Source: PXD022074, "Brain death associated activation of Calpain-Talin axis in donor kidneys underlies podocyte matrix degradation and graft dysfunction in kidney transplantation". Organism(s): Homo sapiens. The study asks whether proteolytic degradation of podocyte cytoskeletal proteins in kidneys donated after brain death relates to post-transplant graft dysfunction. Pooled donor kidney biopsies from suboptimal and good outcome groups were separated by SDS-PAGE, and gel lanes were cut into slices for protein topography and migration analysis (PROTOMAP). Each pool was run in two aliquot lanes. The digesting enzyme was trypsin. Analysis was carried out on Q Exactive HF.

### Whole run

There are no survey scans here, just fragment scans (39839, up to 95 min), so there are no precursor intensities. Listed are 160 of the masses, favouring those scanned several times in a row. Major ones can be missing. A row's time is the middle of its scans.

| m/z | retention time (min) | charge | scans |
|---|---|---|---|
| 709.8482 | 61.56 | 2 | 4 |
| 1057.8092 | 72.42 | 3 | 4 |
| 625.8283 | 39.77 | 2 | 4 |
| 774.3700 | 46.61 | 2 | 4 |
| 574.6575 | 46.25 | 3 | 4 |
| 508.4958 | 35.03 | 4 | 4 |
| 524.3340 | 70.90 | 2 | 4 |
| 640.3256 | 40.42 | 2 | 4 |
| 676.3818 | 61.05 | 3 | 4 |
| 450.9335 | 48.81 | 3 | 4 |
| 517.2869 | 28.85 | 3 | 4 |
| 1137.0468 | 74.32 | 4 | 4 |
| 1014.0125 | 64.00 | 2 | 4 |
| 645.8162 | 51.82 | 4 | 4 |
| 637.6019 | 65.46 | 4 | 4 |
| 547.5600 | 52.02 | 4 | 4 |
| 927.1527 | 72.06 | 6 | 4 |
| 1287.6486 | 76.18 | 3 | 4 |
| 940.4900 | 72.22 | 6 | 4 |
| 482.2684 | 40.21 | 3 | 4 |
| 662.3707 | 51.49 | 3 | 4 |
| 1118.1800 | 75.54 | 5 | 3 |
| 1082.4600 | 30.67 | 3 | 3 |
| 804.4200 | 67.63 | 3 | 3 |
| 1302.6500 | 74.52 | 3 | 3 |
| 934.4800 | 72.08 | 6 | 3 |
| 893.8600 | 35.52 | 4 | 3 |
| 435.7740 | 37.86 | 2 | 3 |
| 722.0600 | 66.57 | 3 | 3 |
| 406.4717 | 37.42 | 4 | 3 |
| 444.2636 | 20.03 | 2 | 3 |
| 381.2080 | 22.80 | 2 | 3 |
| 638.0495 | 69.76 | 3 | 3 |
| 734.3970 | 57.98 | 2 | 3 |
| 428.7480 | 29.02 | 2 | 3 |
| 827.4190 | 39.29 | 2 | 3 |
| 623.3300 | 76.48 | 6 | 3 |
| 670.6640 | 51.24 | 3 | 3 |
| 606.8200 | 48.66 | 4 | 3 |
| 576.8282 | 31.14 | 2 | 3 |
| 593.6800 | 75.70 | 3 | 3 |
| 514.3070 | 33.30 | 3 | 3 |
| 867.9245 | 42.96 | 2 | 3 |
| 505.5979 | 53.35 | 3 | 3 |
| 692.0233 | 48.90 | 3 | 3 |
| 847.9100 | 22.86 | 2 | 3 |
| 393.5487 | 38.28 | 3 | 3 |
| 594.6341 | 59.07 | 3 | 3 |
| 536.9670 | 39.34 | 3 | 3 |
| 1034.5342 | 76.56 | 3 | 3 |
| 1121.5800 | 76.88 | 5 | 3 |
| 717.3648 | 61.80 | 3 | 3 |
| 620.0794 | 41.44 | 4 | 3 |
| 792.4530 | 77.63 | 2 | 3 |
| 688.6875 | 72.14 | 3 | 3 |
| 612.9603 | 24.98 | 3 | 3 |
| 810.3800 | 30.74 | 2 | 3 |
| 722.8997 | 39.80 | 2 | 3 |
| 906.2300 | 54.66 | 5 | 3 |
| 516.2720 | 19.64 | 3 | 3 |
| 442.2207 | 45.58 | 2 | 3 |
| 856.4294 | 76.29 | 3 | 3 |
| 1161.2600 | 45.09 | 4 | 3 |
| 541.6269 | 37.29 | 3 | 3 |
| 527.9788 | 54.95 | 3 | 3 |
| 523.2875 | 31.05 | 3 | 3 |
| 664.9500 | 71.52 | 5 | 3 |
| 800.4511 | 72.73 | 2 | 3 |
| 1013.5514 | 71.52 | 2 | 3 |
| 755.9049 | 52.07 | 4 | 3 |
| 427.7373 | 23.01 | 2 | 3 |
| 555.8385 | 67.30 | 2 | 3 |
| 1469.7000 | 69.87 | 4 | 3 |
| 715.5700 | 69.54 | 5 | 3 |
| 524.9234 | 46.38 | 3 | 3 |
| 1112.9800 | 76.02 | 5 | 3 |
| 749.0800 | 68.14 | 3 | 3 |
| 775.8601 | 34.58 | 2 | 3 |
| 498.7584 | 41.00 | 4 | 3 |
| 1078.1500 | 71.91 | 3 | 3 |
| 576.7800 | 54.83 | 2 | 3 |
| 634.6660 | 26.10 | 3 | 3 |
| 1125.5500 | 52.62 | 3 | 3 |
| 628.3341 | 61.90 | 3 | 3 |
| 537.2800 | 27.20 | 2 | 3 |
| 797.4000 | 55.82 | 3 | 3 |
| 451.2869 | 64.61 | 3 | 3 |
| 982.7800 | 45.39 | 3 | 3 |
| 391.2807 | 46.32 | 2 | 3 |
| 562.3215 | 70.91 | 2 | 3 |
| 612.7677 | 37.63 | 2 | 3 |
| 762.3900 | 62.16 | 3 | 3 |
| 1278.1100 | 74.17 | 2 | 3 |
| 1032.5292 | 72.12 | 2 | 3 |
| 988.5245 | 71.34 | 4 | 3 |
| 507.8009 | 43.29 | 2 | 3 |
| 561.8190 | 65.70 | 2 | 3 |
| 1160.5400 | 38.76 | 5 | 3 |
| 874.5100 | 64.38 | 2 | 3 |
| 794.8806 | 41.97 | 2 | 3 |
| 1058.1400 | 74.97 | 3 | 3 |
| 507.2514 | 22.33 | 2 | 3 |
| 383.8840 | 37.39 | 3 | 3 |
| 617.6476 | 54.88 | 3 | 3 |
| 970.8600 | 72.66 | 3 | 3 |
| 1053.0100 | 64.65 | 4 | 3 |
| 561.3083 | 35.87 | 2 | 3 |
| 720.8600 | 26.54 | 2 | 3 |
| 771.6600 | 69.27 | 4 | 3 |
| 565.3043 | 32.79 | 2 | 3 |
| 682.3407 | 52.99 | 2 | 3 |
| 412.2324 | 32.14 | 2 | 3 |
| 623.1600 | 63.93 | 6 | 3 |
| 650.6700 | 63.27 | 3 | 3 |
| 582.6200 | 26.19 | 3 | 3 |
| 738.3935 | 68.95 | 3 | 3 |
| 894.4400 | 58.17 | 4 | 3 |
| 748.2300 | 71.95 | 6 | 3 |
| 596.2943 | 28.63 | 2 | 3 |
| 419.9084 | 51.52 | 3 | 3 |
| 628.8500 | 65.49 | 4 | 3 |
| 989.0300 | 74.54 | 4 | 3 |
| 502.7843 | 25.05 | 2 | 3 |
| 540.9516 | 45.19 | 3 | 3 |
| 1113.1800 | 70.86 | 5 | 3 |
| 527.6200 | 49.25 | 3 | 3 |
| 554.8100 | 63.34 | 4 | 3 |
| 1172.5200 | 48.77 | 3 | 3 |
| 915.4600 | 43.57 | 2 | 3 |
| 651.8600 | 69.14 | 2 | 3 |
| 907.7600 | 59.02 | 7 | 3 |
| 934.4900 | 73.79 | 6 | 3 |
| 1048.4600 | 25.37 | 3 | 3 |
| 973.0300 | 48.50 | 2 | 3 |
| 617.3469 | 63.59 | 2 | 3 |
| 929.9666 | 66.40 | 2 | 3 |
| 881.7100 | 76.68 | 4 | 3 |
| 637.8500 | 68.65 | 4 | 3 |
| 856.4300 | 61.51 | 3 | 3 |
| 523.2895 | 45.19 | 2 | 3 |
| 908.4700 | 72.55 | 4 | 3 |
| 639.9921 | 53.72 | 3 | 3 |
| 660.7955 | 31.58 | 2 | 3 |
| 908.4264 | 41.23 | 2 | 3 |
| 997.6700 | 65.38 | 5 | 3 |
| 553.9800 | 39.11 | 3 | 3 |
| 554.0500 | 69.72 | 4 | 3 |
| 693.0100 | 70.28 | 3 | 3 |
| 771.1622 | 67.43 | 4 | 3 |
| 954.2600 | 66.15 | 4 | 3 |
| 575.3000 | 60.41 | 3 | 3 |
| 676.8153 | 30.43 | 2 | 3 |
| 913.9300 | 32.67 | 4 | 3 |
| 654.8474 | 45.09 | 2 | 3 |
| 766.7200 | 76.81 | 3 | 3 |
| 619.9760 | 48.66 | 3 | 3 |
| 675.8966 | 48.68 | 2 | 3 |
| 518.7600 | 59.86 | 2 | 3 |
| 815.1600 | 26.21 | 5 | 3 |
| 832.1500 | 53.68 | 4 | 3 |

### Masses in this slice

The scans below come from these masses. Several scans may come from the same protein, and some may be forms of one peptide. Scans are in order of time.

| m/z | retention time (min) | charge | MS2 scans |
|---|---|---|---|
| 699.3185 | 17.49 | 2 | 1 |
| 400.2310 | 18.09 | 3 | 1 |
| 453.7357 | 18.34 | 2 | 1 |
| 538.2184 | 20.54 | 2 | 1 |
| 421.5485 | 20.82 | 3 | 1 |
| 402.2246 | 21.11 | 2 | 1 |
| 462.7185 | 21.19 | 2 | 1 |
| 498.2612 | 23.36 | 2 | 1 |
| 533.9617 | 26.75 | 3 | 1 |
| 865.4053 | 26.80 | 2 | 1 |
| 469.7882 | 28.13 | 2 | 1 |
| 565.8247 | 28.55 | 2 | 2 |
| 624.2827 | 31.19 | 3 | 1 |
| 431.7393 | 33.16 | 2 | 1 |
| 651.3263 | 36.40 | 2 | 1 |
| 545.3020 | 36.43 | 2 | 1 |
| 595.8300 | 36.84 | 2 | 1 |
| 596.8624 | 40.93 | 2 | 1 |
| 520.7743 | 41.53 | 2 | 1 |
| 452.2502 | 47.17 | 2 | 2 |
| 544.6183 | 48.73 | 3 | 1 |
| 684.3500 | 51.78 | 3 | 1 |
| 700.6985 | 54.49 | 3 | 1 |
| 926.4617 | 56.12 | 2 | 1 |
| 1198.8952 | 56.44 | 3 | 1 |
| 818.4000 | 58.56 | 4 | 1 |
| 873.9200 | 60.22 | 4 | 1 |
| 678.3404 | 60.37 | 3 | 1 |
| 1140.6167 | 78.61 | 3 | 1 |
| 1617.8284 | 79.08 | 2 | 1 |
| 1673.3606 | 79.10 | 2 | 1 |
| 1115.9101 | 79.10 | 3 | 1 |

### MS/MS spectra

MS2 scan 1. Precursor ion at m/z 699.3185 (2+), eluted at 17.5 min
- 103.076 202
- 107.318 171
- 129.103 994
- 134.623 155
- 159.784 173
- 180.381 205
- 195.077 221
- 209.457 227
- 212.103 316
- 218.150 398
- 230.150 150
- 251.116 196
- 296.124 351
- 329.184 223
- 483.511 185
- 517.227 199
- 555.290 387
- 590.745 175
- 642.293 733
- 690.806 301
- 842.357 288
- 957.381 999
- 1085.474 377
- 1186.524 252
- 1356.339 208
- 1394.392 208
Peak annotations: 218.15 is y2 +AK, 555.29 is y5 +AHE, 842.36 is y8 +GDD, 957.38 is y9 +D, 1085.47 is y10 +K, 1186.52 is y11 +T, 642.29 is y12²⁺ +P, 212.10 is b2 +NP, 590.75 is b11²⁺, 129.10 is y1-H2O, 329.18 is y3-H2O, 195.08 is b2-NH3, 296.12 is b3-NH3, 517.23 is b10-H2O²⁺, 690.81 is prec-NH3²⁺, 230.15 is int TK
Putative peptide: NPTKDGDDAHEAK
P(correct): 99%
Source protein: Integrin alpha-6 (ITGA6, P23229)

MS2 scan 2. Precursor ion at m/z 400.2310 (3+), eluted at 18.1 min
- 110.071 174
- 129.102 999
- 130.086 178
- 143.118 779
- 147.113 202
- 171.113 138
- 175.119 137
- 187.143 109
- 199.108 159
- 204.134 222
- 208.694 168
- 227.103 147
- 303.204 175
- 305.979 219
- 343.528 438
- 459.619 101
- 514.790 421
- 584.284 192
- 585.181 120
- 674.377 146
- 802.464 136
Peak annotations: 147.11 is y1 +K, 204.13 is y2 +G, 303.20 is y3 +V, 674.38 is y6 +KQD, 514.79 is y9²⁺ +PEK, 343.53 is y9³⁺, 171.11 is b2 +VA, 129.10 is y1-H2O, 130.09 is y1-NH3, 143.12 is a2, 199.11 is int PE-CO, 227.10 is int PE
Putative peptide: VAPEKKQDVGK
P(correct): 99%
Source protein: Bifunctional glutamate/proline--tRNA ligase (EPRS1, P07814)

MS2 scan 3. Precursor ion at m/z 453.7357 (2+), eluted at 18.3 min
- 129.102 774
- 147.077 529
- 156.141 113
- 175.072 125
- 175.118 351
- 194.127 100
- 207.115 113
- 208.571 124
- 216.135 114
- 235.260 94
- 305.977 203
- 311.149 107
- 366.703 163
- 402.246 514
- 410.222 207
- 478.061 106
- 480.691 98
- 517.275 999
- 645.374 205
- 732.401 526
Peak annotations: 175.12 is y1 +R, 402.25 is y3 +NI, 517.28 is y4 +D, 645.37 is y5 +K, 732.40 is y6 +S, 366.70 is y6²⁺, 410.22 is y7²⁺ +S, 175.07 is b2 +SS, 147.08 is a2, 216.14 is int SK
Putative peptide: SSSKDNIR
P(correct): 99%
Source protein: Ceruloplasmin (CP, P00450)

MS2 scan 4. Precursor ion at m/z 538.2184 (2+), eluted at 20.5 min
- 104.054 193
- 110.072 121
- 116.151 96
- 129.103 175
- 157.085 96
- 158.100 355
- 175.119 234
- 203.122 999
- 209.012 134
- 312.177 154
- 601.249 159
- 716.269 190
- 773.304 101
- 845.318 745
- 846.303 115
Peak annotations: 175.12 is y1 +R, 312.18 is y2 +H, 601.25 is y4 +C[+57.0215]E, 716.27 is y5 +D, 845.32 is y6 +E, 203.12 is a2, 104.05 is imm M, 110.07 is imm H
Putative peptide: MVEDC[+57.0215]EHR
P(correct): 99%
Source protein: Golgi apparatus protein 1 (GLG1, Q92896)

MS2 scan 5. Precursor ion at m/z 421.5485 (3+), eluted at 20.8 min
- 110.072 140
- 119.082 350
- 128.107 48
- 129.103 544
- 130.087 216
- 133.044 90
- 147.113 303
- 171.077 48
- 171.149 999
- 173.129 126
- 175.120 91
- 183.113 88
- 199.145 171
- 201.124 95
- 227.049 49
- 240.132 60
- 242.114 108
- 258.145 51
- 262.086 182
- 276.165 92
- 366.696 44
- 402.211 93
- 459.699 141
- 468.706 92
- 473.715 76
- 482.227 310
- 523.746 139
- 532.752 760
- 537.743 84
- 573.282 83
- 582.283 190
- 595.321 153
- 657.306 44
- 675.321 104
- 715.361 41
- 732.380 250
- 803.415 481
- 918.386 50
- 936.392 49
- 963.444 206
Peak annotations: 147.11 is y1 +K, 595.32 is y4 +RYE, 732.38 is y5 +H, 366.70 is y5²⁺, 803.42 is y6 +A, 402.21 is y6²⁺, 963.44 is y7 +C[+57.0215], 482.23 is y7²⁺, 532.75 is y8²⁺ +T, 582.28 is y9²⁺ +V, 199.15 is b2 +VV, 129.10 is y1-H2O, 130.09 is y1-NH3, 258.15 is y2-H2O, 473.72 is y7-NH3²⁺, 523.75 is y8-H2O²⁺, 573.28 is y9-H2O²⁺, 171.15 is a2, 173.13 is int VT-CO, 183.11 is int VT-H2O, 201.12 is int VT, 262.09 is int TC[+57.0215], 110.07 is imm H, 133.04 is imm C(cam)
Putative peptide: VVTC[+57.0215]AHRYEK
P(correct): 99%
Source protein: Integrin alpha-6 (ITGA6, P23229)

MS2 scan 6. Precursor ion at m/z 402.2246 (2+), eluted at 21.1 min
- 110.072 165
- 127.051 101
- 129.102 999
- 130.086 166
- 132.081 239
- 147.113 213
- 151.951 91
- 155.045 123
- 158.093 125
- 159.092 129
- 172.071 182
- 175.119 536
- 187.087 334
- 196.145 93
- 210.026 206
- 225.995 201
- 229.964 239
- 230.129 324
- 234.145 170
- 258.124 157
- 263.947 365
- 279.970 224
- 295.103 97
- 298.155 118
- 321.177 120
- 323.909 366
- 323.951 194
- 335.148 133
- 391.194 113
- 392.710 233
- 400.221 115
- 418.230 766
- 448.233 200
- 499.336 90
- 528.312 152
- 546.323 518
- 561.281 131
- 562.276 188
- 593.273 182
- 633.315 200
Peak annotations: 147.11 is y1 +K, 234.15 is y2 +S, 321.18 is y3 +S, 418.23 is y4 +P, 546.32 is y5 +K, 258.12 is b2 +AW, 129.10 is y1-H2O, 130.09 is y1-NH3, 400.22 is y4-H2O, 528.31 is y5-H2O, 230.13 is a2, 159.09 is imm W
Putative peptide: AWKPSSK
P(correct): 99%
Source protein: Eukaryotic translation initiation factor 4 gamma 1 (EIF4G1, Q04637)

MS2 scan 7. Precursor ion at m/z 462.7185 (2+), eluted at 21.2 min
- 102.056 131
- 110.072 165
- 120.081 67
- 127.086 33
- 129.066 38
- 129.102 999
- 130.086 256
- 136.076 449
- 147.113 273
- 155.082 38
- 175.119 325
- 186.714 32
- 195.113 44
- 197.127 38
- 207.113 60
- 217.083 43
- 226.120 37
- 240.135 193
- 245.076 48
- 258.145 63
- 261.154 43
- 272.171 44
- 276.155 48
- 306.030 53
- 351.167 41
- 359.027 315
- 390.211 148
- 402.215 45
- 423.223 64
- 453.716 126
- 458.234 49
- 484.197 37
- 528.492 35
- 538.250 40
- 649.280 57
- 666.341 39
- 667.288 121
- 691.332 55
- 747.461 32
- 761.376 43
Peak annotations: 147.11 is y1 +K, 276.16 is y2 +E, 423.22 is y3 +F, 538.25 is y4 +D, 667.29 is y5 +E, 258.15 is b2 +EK, 649.28 is b5 +EDF, 129.10 is y1-H2O, 130.09 is y1-NH3, 240.14 is b2-H2O, 102.06 is a1, 453.72 is prec-H2O²⁺, 120.08 is imm F
Putative peptide: EKEDFEK
P(correct): 99%
Source protein: Bifunctional glutamate/proline--tRNA ligase (EPRS1, P07814)

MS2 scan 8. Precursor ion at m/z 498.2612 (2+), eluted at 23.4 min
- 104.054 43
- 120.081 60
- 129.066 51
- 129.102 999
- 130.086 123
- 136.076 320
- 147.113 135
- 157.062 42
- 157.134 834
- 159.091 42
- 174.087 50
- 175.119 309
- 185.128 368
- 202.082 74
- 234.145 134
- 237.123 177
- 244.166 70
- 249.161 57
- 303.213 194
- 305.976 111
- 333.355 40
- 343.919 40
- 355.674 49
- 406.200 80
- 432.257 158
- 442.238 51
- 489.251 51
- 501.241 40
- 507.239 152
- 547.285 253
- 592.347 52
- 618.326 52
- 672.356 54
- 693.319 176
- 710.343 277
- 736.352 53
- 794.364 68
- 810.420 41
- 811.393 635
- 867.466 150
Peak annotations: 175.12 is y1 +R, 303.21 is y2 +K, 432.26 is y3 +E, 547.29 is y4 +D, 710.34 is y5 +Y, 355.67 is y5²⁺, 811.39 is y6 +T, 406.20 is y6²⁺, 185.13 is b2 +AL, 794.36 is y6-NH3, 157.13 is a2, 489.25 is prec-H2O²⁺, 136.08 is imm Y
Putative peptide: ALTYDEKR
P(correct): 99%
Source protein: Tubulin-specific chaperone D (TBCD, Q9BTW9)

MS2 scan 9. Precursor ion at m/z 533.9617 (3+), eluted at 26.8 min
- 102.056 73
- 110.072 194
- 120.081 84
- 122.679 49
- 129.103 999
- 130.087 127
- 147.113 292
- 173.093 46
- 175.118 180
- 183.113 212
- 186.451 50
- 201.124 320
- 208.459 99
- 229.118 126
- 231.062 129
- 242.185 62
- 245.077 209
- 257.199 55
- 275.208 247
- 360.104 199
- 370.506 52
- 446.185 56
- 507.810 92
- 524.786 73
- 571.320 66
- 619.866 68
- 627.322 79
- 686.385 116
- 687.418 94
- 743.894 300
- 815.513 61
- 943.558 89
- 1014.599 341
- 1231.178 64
Peak annotations: 147.11 is y1 +K, 275.21 is y2 +K, 687.42 is y6, 815.51 is y7 +K, 943.56 is y8 +Q, 1014.60 is y9 +A, 507.81 is y9²⁺, 686.39 is y12²⁺ +DEI, 743.89 is y13²⁺ +D, 229.12 is b2 +LD, 129.10 is y1-H2O, 130.09 is y1-NH3, 257.20 is y2-H2O, 619.87 is y11-H2O²⁺, 201.12 is a2, 231.06 is int DD, 242.19 is int LK, 245.08 is int DE, 360.10 is int DDE, 102.06 is imm E
Putative peptide: LDDEIAQKNNALKK
P(correct): 99%
Source protein: Myosin-11 (MYH11, P35749)

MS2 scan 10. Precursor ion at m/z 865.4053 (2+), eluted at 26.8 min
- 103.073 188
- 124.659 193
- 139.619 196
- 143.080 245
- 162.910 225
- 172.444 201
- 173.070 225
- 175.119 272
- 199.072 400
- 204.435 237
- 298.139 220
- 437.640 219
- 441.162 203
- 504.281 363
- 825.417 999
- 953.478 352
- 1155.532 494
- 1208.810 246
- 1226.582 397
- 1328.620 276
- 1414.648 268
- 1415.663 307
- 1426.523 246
Peak annotations: 175.12 is y1 +R, 504.28 is y4 +SLE, 825.42 is y7 +PSH, 953.48 is y8 +Q, 1155.53 is y10 +SD, 1226.58 is y11 +A, 1414.65 is y13 +ST, 199.07 is b2-H2O, 298.14 is b3-H2O, 1415.66 is y13 13C
Putative peptide: ESVSTASDQPSHSLER
P(correct): 90%
Source protein: Partitioning defective 3 homolog (PARD3, Q8TEW0)

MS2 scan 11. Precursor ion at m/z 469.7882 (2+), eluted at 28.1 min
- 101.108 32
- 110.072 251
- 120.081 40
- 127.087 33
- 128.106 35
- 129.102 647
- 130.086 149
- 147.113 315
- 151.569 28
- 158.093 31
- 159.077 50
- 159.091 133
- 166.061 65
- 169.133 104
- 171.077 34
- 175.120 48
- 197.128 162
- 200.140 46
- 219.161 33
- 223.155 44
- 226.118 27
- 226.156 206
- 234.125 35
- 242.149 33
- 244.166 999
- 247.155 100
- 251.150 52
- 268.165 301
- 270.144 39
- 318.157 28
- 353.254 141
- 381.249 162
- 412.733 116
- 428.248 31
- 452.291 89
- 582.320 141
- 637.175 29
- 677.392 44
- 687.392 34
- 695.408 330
Peak annotations: 147.11 is y1 +K, 244.17 is y2 +P, 197.13 is b2 +[+26.0157]-LG, 268.17 is b3 +A, 381.25 is b4 +I, 452.29 is b5 +A, 695.41 is b7 +KD, 129.10 is y1-H2O, 130.09 is y1-NH3, 226.16 is y2-H2O, 677.39 is b7-H2O, 169.13 is a2, 353.25 is a4, 200.14 is int AK, 242.15 is int GAI, 428.25 is int IAKD, 101.11 is imm K
Putative peptide: [+26.0157]-LGAIAKDPK
P(correct): 90%
Source protein: Collagen alpha-2(VI) chain (COL6A2, P12110)

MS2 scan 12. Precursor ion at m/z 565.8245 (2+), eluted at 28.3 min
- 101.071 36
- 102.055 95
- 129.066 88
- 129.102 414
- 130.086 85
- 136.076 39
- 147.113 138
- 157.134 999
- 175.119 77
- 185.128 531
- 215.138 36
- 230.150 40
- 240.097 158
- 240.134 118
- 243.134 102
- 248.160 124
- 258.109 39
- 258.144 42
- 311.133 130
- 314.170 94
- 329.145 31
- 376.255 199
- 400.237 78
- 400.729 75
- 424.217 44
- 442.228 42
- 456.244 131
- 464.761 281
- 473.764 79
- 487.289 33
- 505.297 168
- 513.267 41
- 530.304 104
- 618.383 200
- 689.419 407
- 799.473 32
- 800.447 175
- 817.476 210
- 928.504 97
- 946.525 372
Peak annotations: 147.11 is y1 +K, 248.16 is y2 +T, 376.26 is y3 +K, 505.30 is y4 +E, 618.38 is y5 +L, 689.42 is y6 +A, 817.48 is y7 +Q, 946.53 is y8 +E, 473.76 is y8²⁺, 530.30 is y9²⁺ +L, 185.13 is b2 +AL, 314.17 is b3 +E, 442.23 is b4 +Q, 513.27 is b5 +A, 129.10 is y1-H2O, 130.09 is y1-NH3, 230.15 is y2-H2O, 487.29 is y4-H2O, 799.47 is y7-H2O, 800.45 is y7-NH3, 400.24 is y7-H2O²⁺, 400.73 is y7-NH3²⁺, 928.50 is y8-H2O, 464.76 is y8-H2O²⁺, 424.22 is b4-H2O, 157.13 is a2, 215.14 is int LE-CO, 240.10 is int EQ-H2O, 240.13 is int EK-H2O, 243.13 is int LE, 258.11 is int EQ, 258.14 is int EK, 311.13 is int EQA-H2O, 329.15 is int EQA, 101.07 is imm Q, 102.06 is imm E
Putative peptide: ALEQALEKTK
P(correct): 99%
Source protein: Aminopeptidase N (ANPEP, P15144)

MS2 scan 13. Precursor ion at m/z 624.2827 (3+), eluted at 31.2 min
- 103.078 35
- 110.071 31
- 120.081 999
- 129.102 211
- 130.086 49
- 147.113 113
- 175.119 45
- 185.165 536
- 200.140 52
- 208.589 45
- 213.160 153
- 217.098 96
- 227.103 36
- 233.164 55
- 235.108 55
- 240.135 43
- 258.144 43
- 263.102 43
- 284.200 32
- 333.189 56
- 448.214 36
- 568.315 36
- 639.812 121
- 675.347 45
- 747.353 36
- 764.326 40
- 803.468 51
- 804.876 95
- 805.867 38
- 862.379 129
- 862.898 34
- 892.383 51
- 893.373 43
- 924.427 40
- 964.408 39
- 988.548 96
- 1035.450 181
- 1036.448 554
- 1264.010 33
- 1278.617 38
Peak annotations: 147.11 is y1 +K, 924.43 is y7, 1278.62 is y10 +PEK, 639.81 is y10²⁺, 747.35 is y12²⁺ +TN, 804.88 is y13²⁺ +D, 862.38 is y14²⁺ +D, 263.10 is b2 +FD, 129.10 is y1-H2O, 130.09 is y1-NH3, 258.14 is y2-H2O, 235.11 is a2, 120.08 is imm F
Putative peptide: FDDTNPEKEKEDFEK
P(correct): 90%
Source protein: Bifunctional glutamate/proline--tRNA ligase (EPRS1, P07814)

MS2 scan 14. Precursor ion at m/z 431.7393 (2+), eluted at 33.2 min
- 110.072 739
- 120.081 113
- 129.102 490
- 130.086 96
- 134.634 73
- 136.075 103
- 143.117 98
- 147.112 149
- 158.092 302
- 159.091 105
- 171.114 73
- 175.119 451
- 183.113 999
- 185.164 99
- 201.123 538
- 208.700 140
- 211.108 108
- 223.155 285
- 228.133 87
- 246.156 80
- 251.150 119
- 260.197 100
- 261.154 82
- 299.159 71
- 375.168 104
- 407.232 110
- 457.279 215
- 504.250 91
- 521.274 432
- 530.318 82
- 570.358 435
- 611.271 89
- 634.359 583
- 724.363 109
Peak annotations: 147.11 is y1 +K, 260.20 is y2 +L, 407.23 is y3 +M[+15.9949], 521.27 is y4 +N, 634.36 is y5 +L, 129.10 is y1-H2O, 130.09 is y1-NH3, 457.28 is y4-CH4SO, 504.25 is y4-NH3, 570.36 is y5-CH4SO, 211.11 is b2-H2O, 201.12 is a2, 375.17 is int LNM[+15.9949]
Putative peptide: EVLNM[+15.9949]LK
P(correct): 99%
Source protein: Golgi apparatus protein 1 (GLG1, Q92896)

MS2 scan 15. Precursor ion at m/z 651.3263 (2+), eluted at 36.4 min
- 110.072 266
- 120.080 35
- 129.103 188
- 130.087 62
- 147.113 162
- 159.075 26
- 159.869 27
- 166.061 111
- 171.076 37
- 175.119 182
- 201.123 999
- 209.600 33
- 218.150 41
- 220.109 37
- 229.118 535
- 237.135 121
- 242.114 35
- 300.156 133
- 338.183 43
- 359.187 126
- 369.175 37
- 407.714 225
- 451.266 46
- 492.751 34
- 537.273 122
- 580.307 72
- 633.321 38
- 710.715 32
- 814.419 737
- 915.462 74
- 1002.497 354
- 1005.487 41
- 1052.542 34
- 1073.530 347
Peak annotations: 175.12 is y1 +R, 338.18 is y2 +Y, 451.27 is y3 +L, 580.31 is y4 +E, 359.19 is y5²⁺ +H, 814.42 is y6 +P, 407.71 is y6²⁺, 915.46 is y7 +T, 1002.50 is y8 +S, 1073.53 is y9 +A, 537.27 is y9²⁺, 229.12 is b2 +DI, 300.16 is b3 +A, 492.75 is y8-H2O²⁺, 369.18 is b4-H2O, 201.12 is a2, 159.08 is int AS, 110.07 is imm H
Putative peptide: DIASTPHELYR
P(correct): 99%
Source protein: Collagen alpha-2(VI) chain (COL6A2, P12110)

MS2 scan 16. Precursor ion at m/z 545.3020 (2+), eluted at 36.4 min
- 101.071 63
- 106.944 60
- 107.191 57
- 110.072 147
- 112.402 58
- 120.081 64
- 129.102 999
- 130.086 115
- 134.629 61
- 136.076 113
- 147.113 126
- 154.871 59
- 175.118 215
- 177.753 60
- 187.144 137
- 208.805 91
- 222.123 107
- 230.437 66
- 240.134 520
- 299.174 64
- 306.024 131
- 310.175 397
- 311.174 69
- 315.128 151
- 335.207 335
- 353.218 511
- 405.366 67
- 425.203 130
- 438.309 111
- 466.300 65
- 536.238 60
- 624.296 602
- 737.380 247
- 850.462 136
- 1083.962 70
Peak annotations: 147.11 is y1 +K, 310.18 is y2 +Y, 425.20 is y3 +D, 624.30 is y5 +AQ, 737.38 is y6 +I, 850.46 is y7 +L, 240.13 is b2 +[-17.0265]-QK, 353.22 is b3 +L, 466.30 is b4 +I, 129.10 is y1-H2O, 130.09 is y1-NH3, 536.24 is y4-NH3, 222.12 is b2-H2O, 335.21 is b3-H2O, 438.31 is a4, 315.13 is int AQD, 101.07 is imm Q, 136.08 is imm Y
Putative peptide: [-17.0265]-QKLIAQDYK
P(correct): 99%
Source protein: Golgi apparatus protein 1 (GLG1, Q92896)

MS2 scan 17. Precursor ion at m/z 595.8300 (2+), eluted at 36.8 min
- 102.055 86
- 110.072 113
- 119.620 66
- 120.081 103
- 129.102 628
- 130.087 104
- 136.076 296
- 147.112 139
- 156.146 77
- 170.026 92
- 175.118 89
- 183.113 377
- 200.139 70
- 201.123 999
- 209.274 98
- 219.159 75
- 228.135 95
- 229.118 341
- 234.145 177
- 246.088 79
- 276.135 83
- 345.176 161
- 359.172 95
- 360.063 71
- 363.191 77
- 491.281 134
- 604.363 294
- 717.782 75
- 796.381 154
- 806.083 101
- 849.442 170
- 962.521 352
Compared with scan 14, the neutral mass is about 328.18 Da heavier. The peaks in common include scan 14's y1. Shifted by that mass: scan 14's y4 to 849.44 (y7 here), y5 to 962.52 (y8 here).
Peak annotations: 147.11 is y1 +K, 234.15 is y2 +S, 363.19 is y3 +E, 491.28 is y4 +K, 604.36 is y5 +L, 849.44 is y7 +NM, 962.52 is y8 +L, 229.12 is b2 +EV, 129.10 is y1-H2O, 130.09 is y1-NH3, 345.18 is y3-H2O, 102.06 is a1, 201.12 is a2, 200.14 is int LN-CO, 228.14 is int LN, 246.09 is int NM, 359.17 is int LNM
Putative peptide: EVLNMLKESK
P(correct): 90%
Source protein: Golgi apparatus protein 1 (GLG1, Q92896)

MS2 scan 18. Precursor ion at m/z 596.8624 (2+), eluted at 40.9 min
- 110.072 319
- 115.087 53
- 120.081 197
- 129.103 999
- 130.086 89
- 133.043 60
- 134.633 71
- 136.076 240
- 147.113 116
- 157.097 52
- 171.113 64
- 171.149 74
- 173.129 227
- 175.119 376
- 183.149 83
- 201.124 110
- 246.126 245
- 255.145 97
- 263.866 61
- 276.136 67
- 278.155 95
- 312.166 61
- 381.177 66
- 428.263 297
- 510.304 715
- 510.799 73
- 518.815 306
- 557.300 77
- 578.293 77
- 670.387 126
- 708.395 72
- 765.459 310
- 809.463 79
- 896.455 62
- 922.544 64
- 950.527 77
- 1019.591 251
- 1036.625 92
Peak annotations: 175.12 is y1 +R, 428.26 is y4 +VGP, 557.30 is y5 +E, 670.39 is y6 +L, 1036.63 is y9 +PIR, 518.82 is y9²⁺, 157.10 is b2 +GV, 765.46 is b7, 255.15 is y2-NH3, 312.17 is y3-NH3, 809.46 is y7-NH3, 922.54 is y8-NH3, 1019.59 is y9-NH3, 510.30 is y9-NH3²⁺, 129.10 is a2
Putative peptide: GVPIRLEVGPR
P(correct): 99%
Source protein: Bifunctional glutamate/proline--tRNA ligase (EPRS1, P07814)

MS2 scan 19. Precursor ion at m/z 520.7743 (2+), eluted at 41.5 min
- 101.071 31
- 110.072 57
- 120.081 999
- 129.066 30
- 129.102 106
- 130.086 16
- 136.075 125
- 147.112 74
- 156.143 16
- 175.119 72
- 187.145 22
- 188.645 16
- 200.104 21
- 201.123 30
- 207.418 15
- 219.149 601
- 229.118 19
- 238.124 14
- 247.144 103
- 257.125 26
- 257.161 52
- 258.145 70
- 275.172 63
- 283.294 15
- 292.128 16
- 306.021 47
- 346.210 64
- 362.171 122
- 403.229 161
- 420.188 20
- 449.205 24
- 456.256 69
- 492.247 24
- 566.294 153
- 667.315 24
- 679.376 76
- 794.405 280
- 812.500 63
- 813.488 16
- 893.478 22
Peak annotations: 147.11 is y1 +K, 275.17 is y2 +Q, 346.21 is y3 +A, 403.23 is y4 +G, 566.29 is y5 +Y, 679.38 is y6 +L, 794.41 is y7 +D, 893.48 is y8 +V, 247.14 is b2 +FV, 362.17 is b3 +D, 129.10 is y1-H2O, 130.09 is y1-NH3, 257.16 is y2-H2O, 258.15 is y2-NH3, 219.15 is a2, 129.07 is int GA, 200.10 is int AQ, 201.12 is int DL-CO, 229.12 is int DL, 257.13 is int GAQ, 292.13 is int YGA, 420.19 is int YGAQ, 449.21 is int DLYG, 101.07 is imm Q, 120.08 is imm F, 136.08 is imm Y
Putative peptide: FVDLYGAQK
P(correct): 99%
Source protein: Trifunctional enzyme subunit alpha, mitochondrial (HADHA, P40939)

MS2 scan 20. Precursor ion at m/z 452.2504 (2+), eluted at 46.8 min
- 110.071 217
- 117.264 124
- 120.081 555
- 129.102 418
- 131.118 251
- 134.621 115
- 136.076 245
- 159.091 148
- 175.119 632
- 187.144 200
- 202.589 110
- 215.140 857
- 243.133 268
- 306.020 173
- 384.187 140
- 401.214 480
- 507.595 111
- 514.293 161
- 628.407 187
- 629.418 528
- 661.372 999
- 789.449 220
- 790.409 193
Peak annotations: 175.12 is y1 +R, 401.21 is y3 +PE, 514.29 is y4 +L, 661.37 is y5 +F, 790.41 is y6 +E, 243.13 is b2 +LE, 384.19 is y3-NH3, 215.14 is a2, 120.08 is imm F
Putative peptide: LEFLPER
P(correct): 99%
Source protein: RNA polymerase II-associated protein 1 (RPAP1, Q9BWH6)

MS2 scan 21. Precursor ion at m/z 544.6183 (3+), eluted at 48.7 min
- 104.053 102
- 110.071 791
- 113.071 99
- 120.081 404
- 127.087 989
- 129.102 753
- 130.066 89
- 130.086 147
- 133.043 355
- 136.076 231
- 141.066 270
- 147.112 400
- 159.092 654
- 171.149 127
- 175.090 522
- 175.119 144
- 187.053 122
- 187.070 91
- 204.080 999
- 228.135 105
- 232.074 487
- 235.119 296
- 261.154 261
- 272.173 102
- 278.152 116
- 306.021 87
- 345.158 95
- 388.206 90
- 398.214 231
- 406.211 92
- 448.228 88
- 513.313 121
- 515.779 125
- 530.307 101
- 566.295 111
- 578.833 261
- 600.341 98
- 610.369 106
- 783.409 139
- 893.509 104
Peak annotations: 147.11 is y1 +K, 278.15 is y2 +M, 406.21 is y3 +Q, 515.78 is y8²⁺, 566.30 is y9²⁺ +T, 232.07 is b2 +C[+57.0215]A, 345.16 is b3 +I, 129.10 is y1-H2O, 130.09 is y1-NH3, 133.04 is a1, 204.08 is a2, 228.14 is int VQ, 104.05 is imm M, 110.07 is imm H, 120.08 is imm F
Putative peptide: C[+57.0215]AIGVTHFQLVQMK
P(correct): 99%
Source protein: Golgi apparatus protein 1 (GLG1, Q92896)

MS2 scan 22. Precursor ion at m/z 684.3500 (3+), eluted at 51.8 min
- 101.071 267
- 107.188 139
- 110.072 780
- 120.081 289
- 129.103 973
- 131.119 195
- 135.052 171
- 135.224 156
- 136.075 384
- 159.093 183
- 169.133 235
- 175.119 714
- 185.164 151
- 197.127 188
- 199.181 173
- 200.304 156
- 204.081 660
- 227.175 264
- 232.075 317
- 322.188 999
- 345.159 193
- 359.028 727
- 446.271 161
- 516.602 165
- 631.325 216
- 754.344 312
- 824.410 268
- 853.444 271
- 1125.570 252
Peak annotations: 175.12 is y1 +R, 322.19 is y2 +F, 824.41 is y6, 853.44 is y14²⁺, 232.08 is b2 +C[+57.0215]A, 345.16 is b3 +I, 204.08 is a2, 101.07 is imm Q, 110.07 is imm H, 120.08 is imm F
Putative peptide: C[+57.0215]AIGVTHFQLVQMKDFR as its M+1 isotope
P(correct): 85%
Source protein: Golgi apparatus protein 1 (GLG1, Q92896)

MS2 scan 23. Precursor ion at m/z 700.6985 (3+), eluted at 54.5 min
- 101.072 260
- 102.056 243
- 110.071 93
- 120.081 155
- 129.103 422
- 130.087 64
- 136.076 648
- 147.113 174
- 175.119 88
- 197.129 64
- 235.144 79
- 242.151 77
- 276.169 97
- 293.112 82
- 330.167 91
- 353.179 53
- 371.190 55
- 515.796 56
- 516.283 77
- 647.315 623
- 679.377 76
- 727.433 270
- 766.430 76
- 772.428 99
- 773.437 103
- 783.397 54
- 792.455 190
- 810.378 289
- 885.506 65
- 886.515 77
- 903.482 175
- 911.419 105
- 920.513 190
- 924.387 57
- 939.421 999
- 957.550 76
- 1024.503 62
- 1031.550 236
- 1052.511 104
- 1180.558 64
Peak annotations: 147.11 is y1 +K, 679.38 is y5, 792.46 is y6 +L, 920.51 is y7 +Q, 647.32 is b5, 810.38 is b6 +Y, 939.42 is b7 +E, 1052.51 is b8 +L, 1180.56 is b9 +Q, 129.10 is y1-H2O, 130.09 is y1-NH3, 903.48 is y7-NH3, 1031.55 is y8-NH3, 515.80 is y8-H2O²⁺, 516.28 is y8-NH3²⁺, 783.40 is y12-NH3²⁺, 1024.50 is a8, 242.15 is int LQ, 276.17 is int FK, 293.11 is int EY, 353.18 is int ELQ-H2O, 371.19 is int ELQ, 101.07 is imm Q, 102.06 is imm E, 120.08 is imm F, 136.08 is imm Y
Putative peptide: [+26.0157]-RFSTEYELQQLEQFKK
P(correct): 75%
Source protein: Aminopeptidase N (ANPEP, P15144), if the peptide is right

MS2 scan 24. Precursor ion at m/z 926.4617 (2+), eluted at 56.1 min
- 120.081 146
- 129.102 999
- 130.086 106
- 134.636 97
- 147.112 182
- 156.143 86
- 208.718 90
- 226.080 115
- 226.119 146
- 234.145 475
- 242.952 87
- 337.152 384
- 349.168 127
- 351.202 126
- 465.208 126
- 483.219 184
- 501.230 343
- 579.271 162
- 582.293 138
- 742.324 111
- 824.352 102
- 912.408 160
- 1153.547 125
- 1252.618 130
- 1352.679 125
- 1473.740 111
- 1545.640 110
Peak annotations: 147.11 is y1 +K, 234.15 is y2 +S, 349.17 is y3 +N[+0.9840], 912.41 is y7, 1153.55 is y9 +LQ, 1252.62 is y10 +V, 501.23 is b4, 129.10 is y1-H2O, 130.09 is y1-NH3, 226.08 is b2-H2O, 483.22 is b4-H2O, 582.29 is b5-H2O, 120.08 is imm F
Putative peptide: ENKEVVLQWFTEN[+0.9840]SK
P(correct): 99%
Source protein: Aminopeptidase N (ANPEP, P15144)

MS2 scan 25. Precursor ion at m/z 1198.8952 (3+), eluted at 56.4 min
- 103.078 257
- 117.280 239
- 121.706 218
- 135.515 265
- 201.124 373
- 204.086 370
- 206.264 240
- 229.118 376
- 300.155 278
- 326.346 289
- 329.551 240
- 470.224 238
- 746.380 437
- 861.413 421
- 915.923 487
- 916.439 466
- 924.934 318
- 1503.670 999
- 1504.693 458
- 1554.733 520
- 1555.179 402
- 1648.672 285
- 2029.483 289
Peak annotations: 746.38 is y6, 861.41 is y7 +D, 924.93 is y16²⁺, 229.12 is b2 +DI, 300.16 is b3 +A, 470.22 is b5-H2O, 915.92 is b16-NH3²⁺, 201.12 is a2
Putative peptide: DIASTPHELYRNDYATMLPDSTEIDQDTINR
P(correct): 60%
Source protein: Collagen alpha-2(VI) chain (COL6A2, P12110), if the peptide is right

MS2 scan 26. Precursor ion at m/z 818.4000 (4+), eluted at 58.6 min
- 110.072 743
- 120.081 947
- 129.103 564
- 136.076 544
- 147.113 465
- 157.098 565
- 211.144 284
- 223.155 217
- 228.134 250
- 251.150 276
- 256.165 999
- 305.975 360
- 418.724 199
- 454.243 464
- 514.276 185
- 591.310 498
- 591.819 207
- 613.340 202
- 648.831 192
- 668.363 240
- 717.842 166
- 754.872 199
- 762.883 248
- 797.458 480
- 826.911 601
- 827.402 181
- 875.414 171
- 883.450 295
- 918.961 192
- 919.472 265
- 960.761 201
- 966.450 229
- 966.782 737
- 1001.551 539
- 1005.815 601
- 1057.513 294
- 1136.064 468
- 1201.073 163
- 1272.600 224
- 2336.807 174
Peak annotations: 147.11 is y1 +K, 668.36 is y6, 591.31 is y10²⁺, 648.83 is y11²⁺ +D, 762.88 is y13²⁺ +LD, 826.91 is y14²⁺ +Q, 883.45 is y15²⁺ +I, 918.96 is y16²⁺ +A, 1136.06 is y20²⁺, 875.41 is y23³⁺ +SHE, 1005.82 is y26³⁺ +VQ[+0.9840]Y, 157.10 is b2 +VG, 256.17 is b3 +V, 1057.51 is b10, 717.84 is b13²⁺ +TFE, 129.10 is a2, 110.07 is imm H, 120.08 is imm F, 136.08 is imm Y
Putative peptide: VGVVQ[+0.9840]YSHEGTFEAIQLDDERIDSLSSFK
P(correct): 45%
Not ruled out: VGVVQYSHEGTFEAIQLDDERIDSLSSFK as its M+1 isotope (confidence 25%)
The 1 Da shift has two readings: isotope or deamidation.
Source protein: Collagen alpha-2(VI) chain (COL6A2, P12110), if the peptide is right

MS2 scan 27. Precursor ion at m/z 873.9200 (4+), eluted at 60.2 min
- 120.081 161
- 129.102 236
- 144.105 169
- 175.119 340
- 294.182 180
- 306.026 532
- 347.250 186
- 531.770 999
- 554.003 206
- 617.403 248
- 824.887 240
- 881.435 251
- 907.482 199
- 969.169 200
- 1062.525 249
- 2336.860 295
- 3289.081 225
Peak annotations: 175.12 is y1 +R, 1062.53 is y9, 531.77 is y9²⁺, 824.89 is y14²⁺, 881.44 is y15²⁺ +L
Putative peptide: GEKGNLGMNC[+57.0215]QQALQTLIQETDPGADYRIDR as its M+1 isotope
P(correct): 25%
Not ruled out: GEKGN[+0.9840]LGMNC[+57.0215]QQALQTLIQETDPGADYRIDR (confidence 10%); GEKGNLGMN[+0.9840]C[+57.0215]QQALQTLIQETDPGADYRIDR (confidence 10%)
The 1 Da shift has two readings: isotope or deamidation.
Source protein: Golgi apparatus protein 1 (GLG1, Q92896), if the peptide is right

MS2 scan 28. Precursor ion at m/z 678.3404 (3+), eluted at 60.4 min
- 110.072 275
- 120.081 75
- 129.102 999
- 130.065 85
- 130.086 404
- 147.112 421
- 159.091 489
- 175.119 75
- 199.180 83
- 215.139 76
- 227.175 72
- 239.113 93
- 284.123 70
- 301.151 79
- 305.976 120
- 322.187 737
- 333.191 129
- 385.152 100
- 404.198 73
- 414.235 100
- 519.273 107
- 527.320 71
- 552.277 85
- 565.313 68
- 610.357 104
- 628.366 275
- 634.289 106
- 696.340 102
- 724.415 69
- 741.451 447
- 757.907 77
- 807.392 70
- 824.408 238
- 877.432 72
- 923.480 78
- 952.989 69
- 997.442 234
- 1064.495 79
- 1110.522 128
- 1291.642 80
Peak annotations: 175.12 is y1 +R, 322.19 is y2 +F, 565.31 is y4 +KD, 696.34 is y5 +M, 824.41 is y6 +Q, 923.48 is y7 +V, 385.15 is b4, 997.44 is b9, 1110.52 is b10 +L, 807.39 is y6-NH3, 404.20 is y6-NH3²⁺, 110.07 is imm H, 120.08 is imm F
Putative peptide: C[+39.9949]AIGVTHFQLVQMKDFR
P(correct): 70%
Source protein: Golgi apparatus protein 1 (GLG1, Q92896), if the peptide is right

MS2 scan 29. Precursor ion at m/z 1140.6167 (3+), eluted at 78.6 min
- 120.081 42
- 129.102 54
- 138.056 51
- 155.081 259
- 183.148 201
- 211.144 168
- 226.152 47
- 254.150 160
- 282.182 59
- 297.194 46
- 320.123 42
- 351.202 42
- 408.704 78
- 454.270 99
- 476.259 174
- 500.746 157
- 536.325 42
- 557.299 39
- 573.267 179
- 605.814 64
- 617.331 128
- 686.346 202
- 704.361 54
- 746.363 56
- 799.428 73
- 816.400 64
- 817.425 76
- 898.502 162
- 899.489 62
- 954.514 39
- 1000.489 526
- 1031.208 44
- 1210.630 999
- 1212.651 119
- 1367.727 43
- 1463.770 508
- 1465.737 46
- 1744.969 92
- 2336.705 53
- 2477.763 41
Peak annotations: 476.26 is y4, 816.40 is y7 +PQD, 408.70 is y7²⁺, 1000.49 is y9 +PS, 500.75 is y9²⁺, 557.30 is y10²⁺ +L, 1210.63 is y11 +P, 605.81 is y11²⁺, 1463.77 is y14 +PGV, 1744.97 is y17 +PLA, 954.51 is y18²⁺ +Y, 704.36 is b7, 573.27 is b6-H2O, 686.35 is b7-H2O, 799.43 is b8-H2O, 155.08 is int PG, 183.15 is int PL-CO, 211.14 is int PL, 254.15 is int PGV, 282.18 is int PLA, 320.12 is int FGD, 351.20 is int PGVP, 454.27 is int PLDK, 617.33 is int PLDKY, 120.08 is imm F
Putative peptide: SIFGDALLIEPLDKYPLAPGVPLPSPQDLMGR
P(correct): 90%
Source protein: 1-phosphatidylinositol 4,5-bisphosphate phosphodiesterase beta-3 (PLCB3, Q01970)

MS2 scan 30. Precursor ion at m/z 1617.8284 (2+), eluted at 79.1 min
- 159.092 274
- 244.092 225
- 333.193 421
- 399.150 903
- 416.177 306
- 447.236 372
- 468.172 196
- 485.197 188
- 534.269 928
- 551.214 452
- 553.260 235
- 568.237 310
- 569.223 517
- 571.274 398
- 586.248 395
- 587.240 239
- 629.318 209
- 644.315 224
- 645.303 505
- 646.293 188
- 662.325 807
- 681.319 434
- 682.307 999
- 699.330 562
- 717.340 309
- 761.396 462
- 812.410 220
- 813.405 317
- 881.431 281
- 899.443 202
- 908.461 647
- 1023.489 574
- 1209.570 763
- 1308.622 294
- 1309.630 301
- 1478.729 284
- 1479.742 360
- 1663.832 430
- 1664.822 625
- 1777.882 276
Peak annotations: 333.19 is y2 +WK, 447.24 is y3 +N, 534.27 is y4 +S, 662.33 is y5 +Q, 761.40 is y6 +V, 908.46 is y7 +F, 1023.49 is y8 +D, 1209.57 is y9 +W, 1308.62 is y10 +V, 1478.73 is y12 +GL, 1663.83 is y14 +GQ, 244.09 is b2 +QD, 416.18 is b4 +AT, 717.34 is b7 +STI, 644.32 is y5-H2O, 645.30 is y5-NH3, 399.15 is b4-NH3, 485.20 is b5-H2O, 586.25 is b6-H2O, 699.33 is b7-H2O, 812.41 is b8-H2O, 813.41 is b8-NH3, 899.44 is b9-H2O, 159.09 is imm W, 1309.63 is y10 13C, 1479.74 is y12 13C, 1664.82 is y14 13C
Putative peptide: QDATSTIISITNNVIGQGLVWDFVQSNWK
P(correct): 99%
Source protein: Aminopeptidase N (ANPEP, P15144)

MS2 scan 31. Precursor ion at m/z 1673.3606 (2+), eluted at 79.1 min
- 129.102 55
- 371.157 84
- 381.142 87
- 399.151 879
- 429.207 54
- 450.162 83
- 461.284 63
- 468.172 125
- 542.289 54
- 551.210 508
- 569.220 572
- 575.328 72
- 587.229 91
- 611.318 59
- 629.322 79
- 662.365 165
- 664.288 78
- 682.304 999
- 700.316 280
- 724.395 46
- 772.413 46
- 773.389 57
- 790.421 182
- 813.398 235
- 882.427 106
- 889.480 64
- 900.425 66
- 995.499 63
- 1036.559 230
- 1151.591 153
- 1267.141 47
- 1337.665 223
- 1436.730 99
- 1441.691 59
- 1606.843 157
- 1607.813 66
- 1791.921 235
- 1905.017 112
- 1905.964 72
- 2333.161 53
Peak annotations: 461.28 is y3 +WKK, 575.33 is y4 +N, 662.37 is y5 +S, 790.42 is y6 +Q, 889.48 is y7 +V, 1036.56 is y8 +F, 1151.59 is y9 +D, 1337.67 is y10 +W, 1436.73 is y11 +V, 1606.84 is y13 +GL, 1791.92 is y15 +GQ, 1905.02 is y16 +I, 2333.16 is y20, 1267.14 is y22²⁺ +SI, 399.15 is b4, 587.23 is b6 +ST, 700.32 is b7 +I, 813.40 is b8 +I, 900.43 is b9 +S, 1441.69 is b14, 129.10 is y1-H2O, 772.41 is y6-H2O, 773.39 is y6-NH3, 381.14 is b4-H2O, 468.17 is b5-H2O, 569.22 is b6-H2O, 682.30 is b7-H2O, 882.43 is b9-H2O, 995.50 is b10-H2O, 371.16 is a4, 429.21 is int TNNV
Putative peptide: [-17.0265]-QDATSTIISITNNVIGQGLVWDFVQSNWKK
P(correct): 99%
Source protein: Aminopeptidase N (ANPEP, P15144)

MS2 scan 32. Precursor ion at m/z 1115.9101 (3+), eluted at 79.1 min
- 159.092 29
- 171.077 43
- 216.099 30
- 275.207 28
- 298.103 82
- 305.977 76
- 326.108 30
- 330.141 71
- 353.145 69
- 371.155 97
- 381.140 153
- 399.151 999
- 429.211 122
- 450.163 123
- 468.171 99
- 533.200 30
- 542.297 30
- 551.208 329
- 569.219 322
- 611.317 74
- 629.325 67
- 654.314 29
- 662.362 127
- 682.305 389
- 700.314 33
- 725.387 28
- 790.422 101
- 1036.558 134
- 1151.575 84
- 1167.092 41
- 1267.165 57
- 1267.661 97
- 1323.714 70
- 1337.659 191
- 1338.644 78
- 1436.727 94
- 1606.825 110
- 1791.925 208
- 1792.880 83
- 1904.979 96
The same neutral mass as scan 31, in a different charge state and at about the same time. The peaks in common include that scan's y8, y9, y10, y11, y13, y15, y16 and y22²⁺.
Peak annotations: 275.21 is y2 +KK, 662.36 is y5 +SNW, 790.42 is y6 +Q, 1036.56 is y8 +FV, 1151.58 is y9 +D, 1337.66 is y10 +W, 1436.73 is y11 +V, 1606.83 is y13 +GL, 1791.93 is y15 +GQ, 1904.98 is y16 +I, 1167.09 is y20²⁺, 1267.17 is y22²⁺ +SI, 1323.71 is y23²⁺ +I, 298.10 is b3 +[-17.0265]-QDA, 399.15 is b4 +T, 700.31 is b7 +STI, 381.14 is b4-H2O, 468.17 is b5-H2O, 569.22 is b6-H2O, 682.31 is b7-H2O, 371.16 is a4, 216.10 is int TN, 330.14 is int TNN, 429.21 is int TNNV, 159.09 is imm W, 1267.66 is y22²⁺ 13C
Putative peptide: [-17.0265]-QDATSTIISITNNVIGQGLVWDFVQSNWKK
P(correct): 99%
Source protein: Aminopeptidase N (ANPEP, P15144)

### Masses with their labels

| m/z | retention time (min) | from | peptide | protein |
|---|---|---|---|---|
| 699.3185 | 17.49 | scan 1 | NPTKDGDDAHEAK | ITGA6 |
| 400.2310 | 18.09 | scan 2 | VAPEKKQDVGK | EPRS1 |
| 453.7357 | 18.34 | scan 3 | SSSKDNIR | CP |
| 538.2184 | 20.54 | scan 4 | MVEDC[+57.0215]EHR | GLG1 |
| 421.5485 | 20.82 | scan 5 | VVTC[+57.0215]AHRYEK | ITGA6 |
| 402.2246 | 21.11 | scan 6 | AWKPSSK | EIF4G1 |
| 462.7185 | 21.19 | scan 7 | EKEDFEK | EPRS1 |
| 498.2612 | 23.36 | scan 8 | ALTYDEKR | TBCD |
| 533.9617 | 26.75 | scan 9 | LDDEIAQKNNALKK | MYH11 |
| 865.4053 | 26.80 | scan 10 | ESVSTASDQPSHSLER | PARD3 |
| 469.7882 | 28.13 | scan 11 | [+26.0157]-LGAIAKDPK | COL6A2 |
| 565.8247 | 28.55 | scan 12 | ALEQALEKTK | ANPEP |
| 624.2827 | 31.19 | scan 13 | FDDTNPEKEKEDFEK | EPRS1 |
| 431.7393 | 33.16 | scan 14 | EVLNM[+15.9949]LK | GLG1 |
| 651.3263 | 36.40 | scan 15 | DIASTPHELYR | COL6A2 |
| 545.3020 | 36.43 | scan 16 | [-17.0265]-QKLIAQDYK | GLG1 |
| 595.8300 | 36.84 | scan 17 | EVLNMLKESK | GLG1 |
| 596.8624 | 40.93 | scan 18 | GVPIRLEVGPR | EPRS1 |
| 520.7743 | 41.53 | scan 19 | FVDLYGAQK | HADHA |
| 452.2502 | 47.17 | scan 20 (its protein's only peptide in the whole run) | LEFLPER | RPAP1 (rests on one peptide) |
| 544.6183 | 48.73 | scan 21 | C[+57.0215]AIGVTHFQLVQMK | GLG1 |
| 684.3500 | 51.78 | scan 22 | C[+57.0215]AIGVTHFQLVQMKDFR as its M+1 isotope | GLG1 |
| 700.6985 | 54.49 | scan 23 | [+26.0157]-RFSTEYELQQLEQFKK (uncertain) | ANPEP, if the peptide is right |
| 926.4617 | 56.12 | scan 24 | ENKEVVLQWFTEN[+0.9840]SK | ANPEP |
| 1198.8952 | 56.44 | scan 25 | DIASTPHELYRNDYATMLPDSTEIDQDTINR (uncertain) | COL6A2, if the peptide is right |
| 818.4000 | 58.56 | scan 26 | VGVVQ[+0.9840]YSHEGTFEAIQLDDERIDSLSSFK (only a guess) | COL6A2, if the peptide is right |
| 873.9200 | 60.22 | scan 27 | GEKGNLGMNC[+57.0215]QQALQTLIQETDPGADYRIDR as its M+1 isotope (only a guess) | GLG1, if the peptide is right |
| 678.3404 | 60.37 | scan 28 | C[+39.9949]AIGVTHFQLVQMKDFR (uncertain) | GLG1, if the peptide is right |
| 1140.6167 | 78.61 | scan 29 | SIFGDALLIEPLDKYPLAPGVPLPSPQDLMGR | PLCB3 |
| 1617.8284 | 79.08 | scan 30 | QDATSTIISITNNVIGQGLVWDFVQSNWK | ANPEP |
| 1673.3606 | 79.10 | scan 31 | [-17.0265]-QDATSTIISITNNVIGQGLVWDFVQSNWKK | ANPEP |
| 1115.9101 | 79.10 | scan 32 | [-17.0265]-QDATSTIISITNNVIGQGLVWDFVQSNWKK | ANPEP |

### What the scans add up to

- Scans 1 and 5: 2 peptides of Integrin alpha-6 (ITGA6, P23229). These scans cover residues 128-137 and 726-738 of its 1130 residues.
- Scans 2, 7, 13 and 18: 4 peptides of Bifunctional glutamate/proline--tRNA ligase (EPRS1, P07814). These scans cover residues 176-186, 236-250 and 1362-1372 of its 1512 residues.
- Scans 4, 14, 16, 17, 21 and 22: 6 peptides of Golgi apparatus protein 1 (GLG1, Q92896). These scans cover residues 359-367, 538-545, 734-750 and 1049-1058 of its 1179 residues. Scans 27 and 28 may belong here too.
- Scans 11 and 15: 2 peptides of Collagen alpha-2(VI) chain (COL6A2, P12110). These scans cover residues 203-213 and 645-653 of its 1019 residues. Scans 25 and 26 may belong here too.
- Scans 12, 24, 30, 31 and 32: 4 peptides of Aminopeptidase N (ANPEP, P15144). These scans cover residues 857-886, 936-945 and 953-967 of its 967 residues. Scan 23 may belong here too.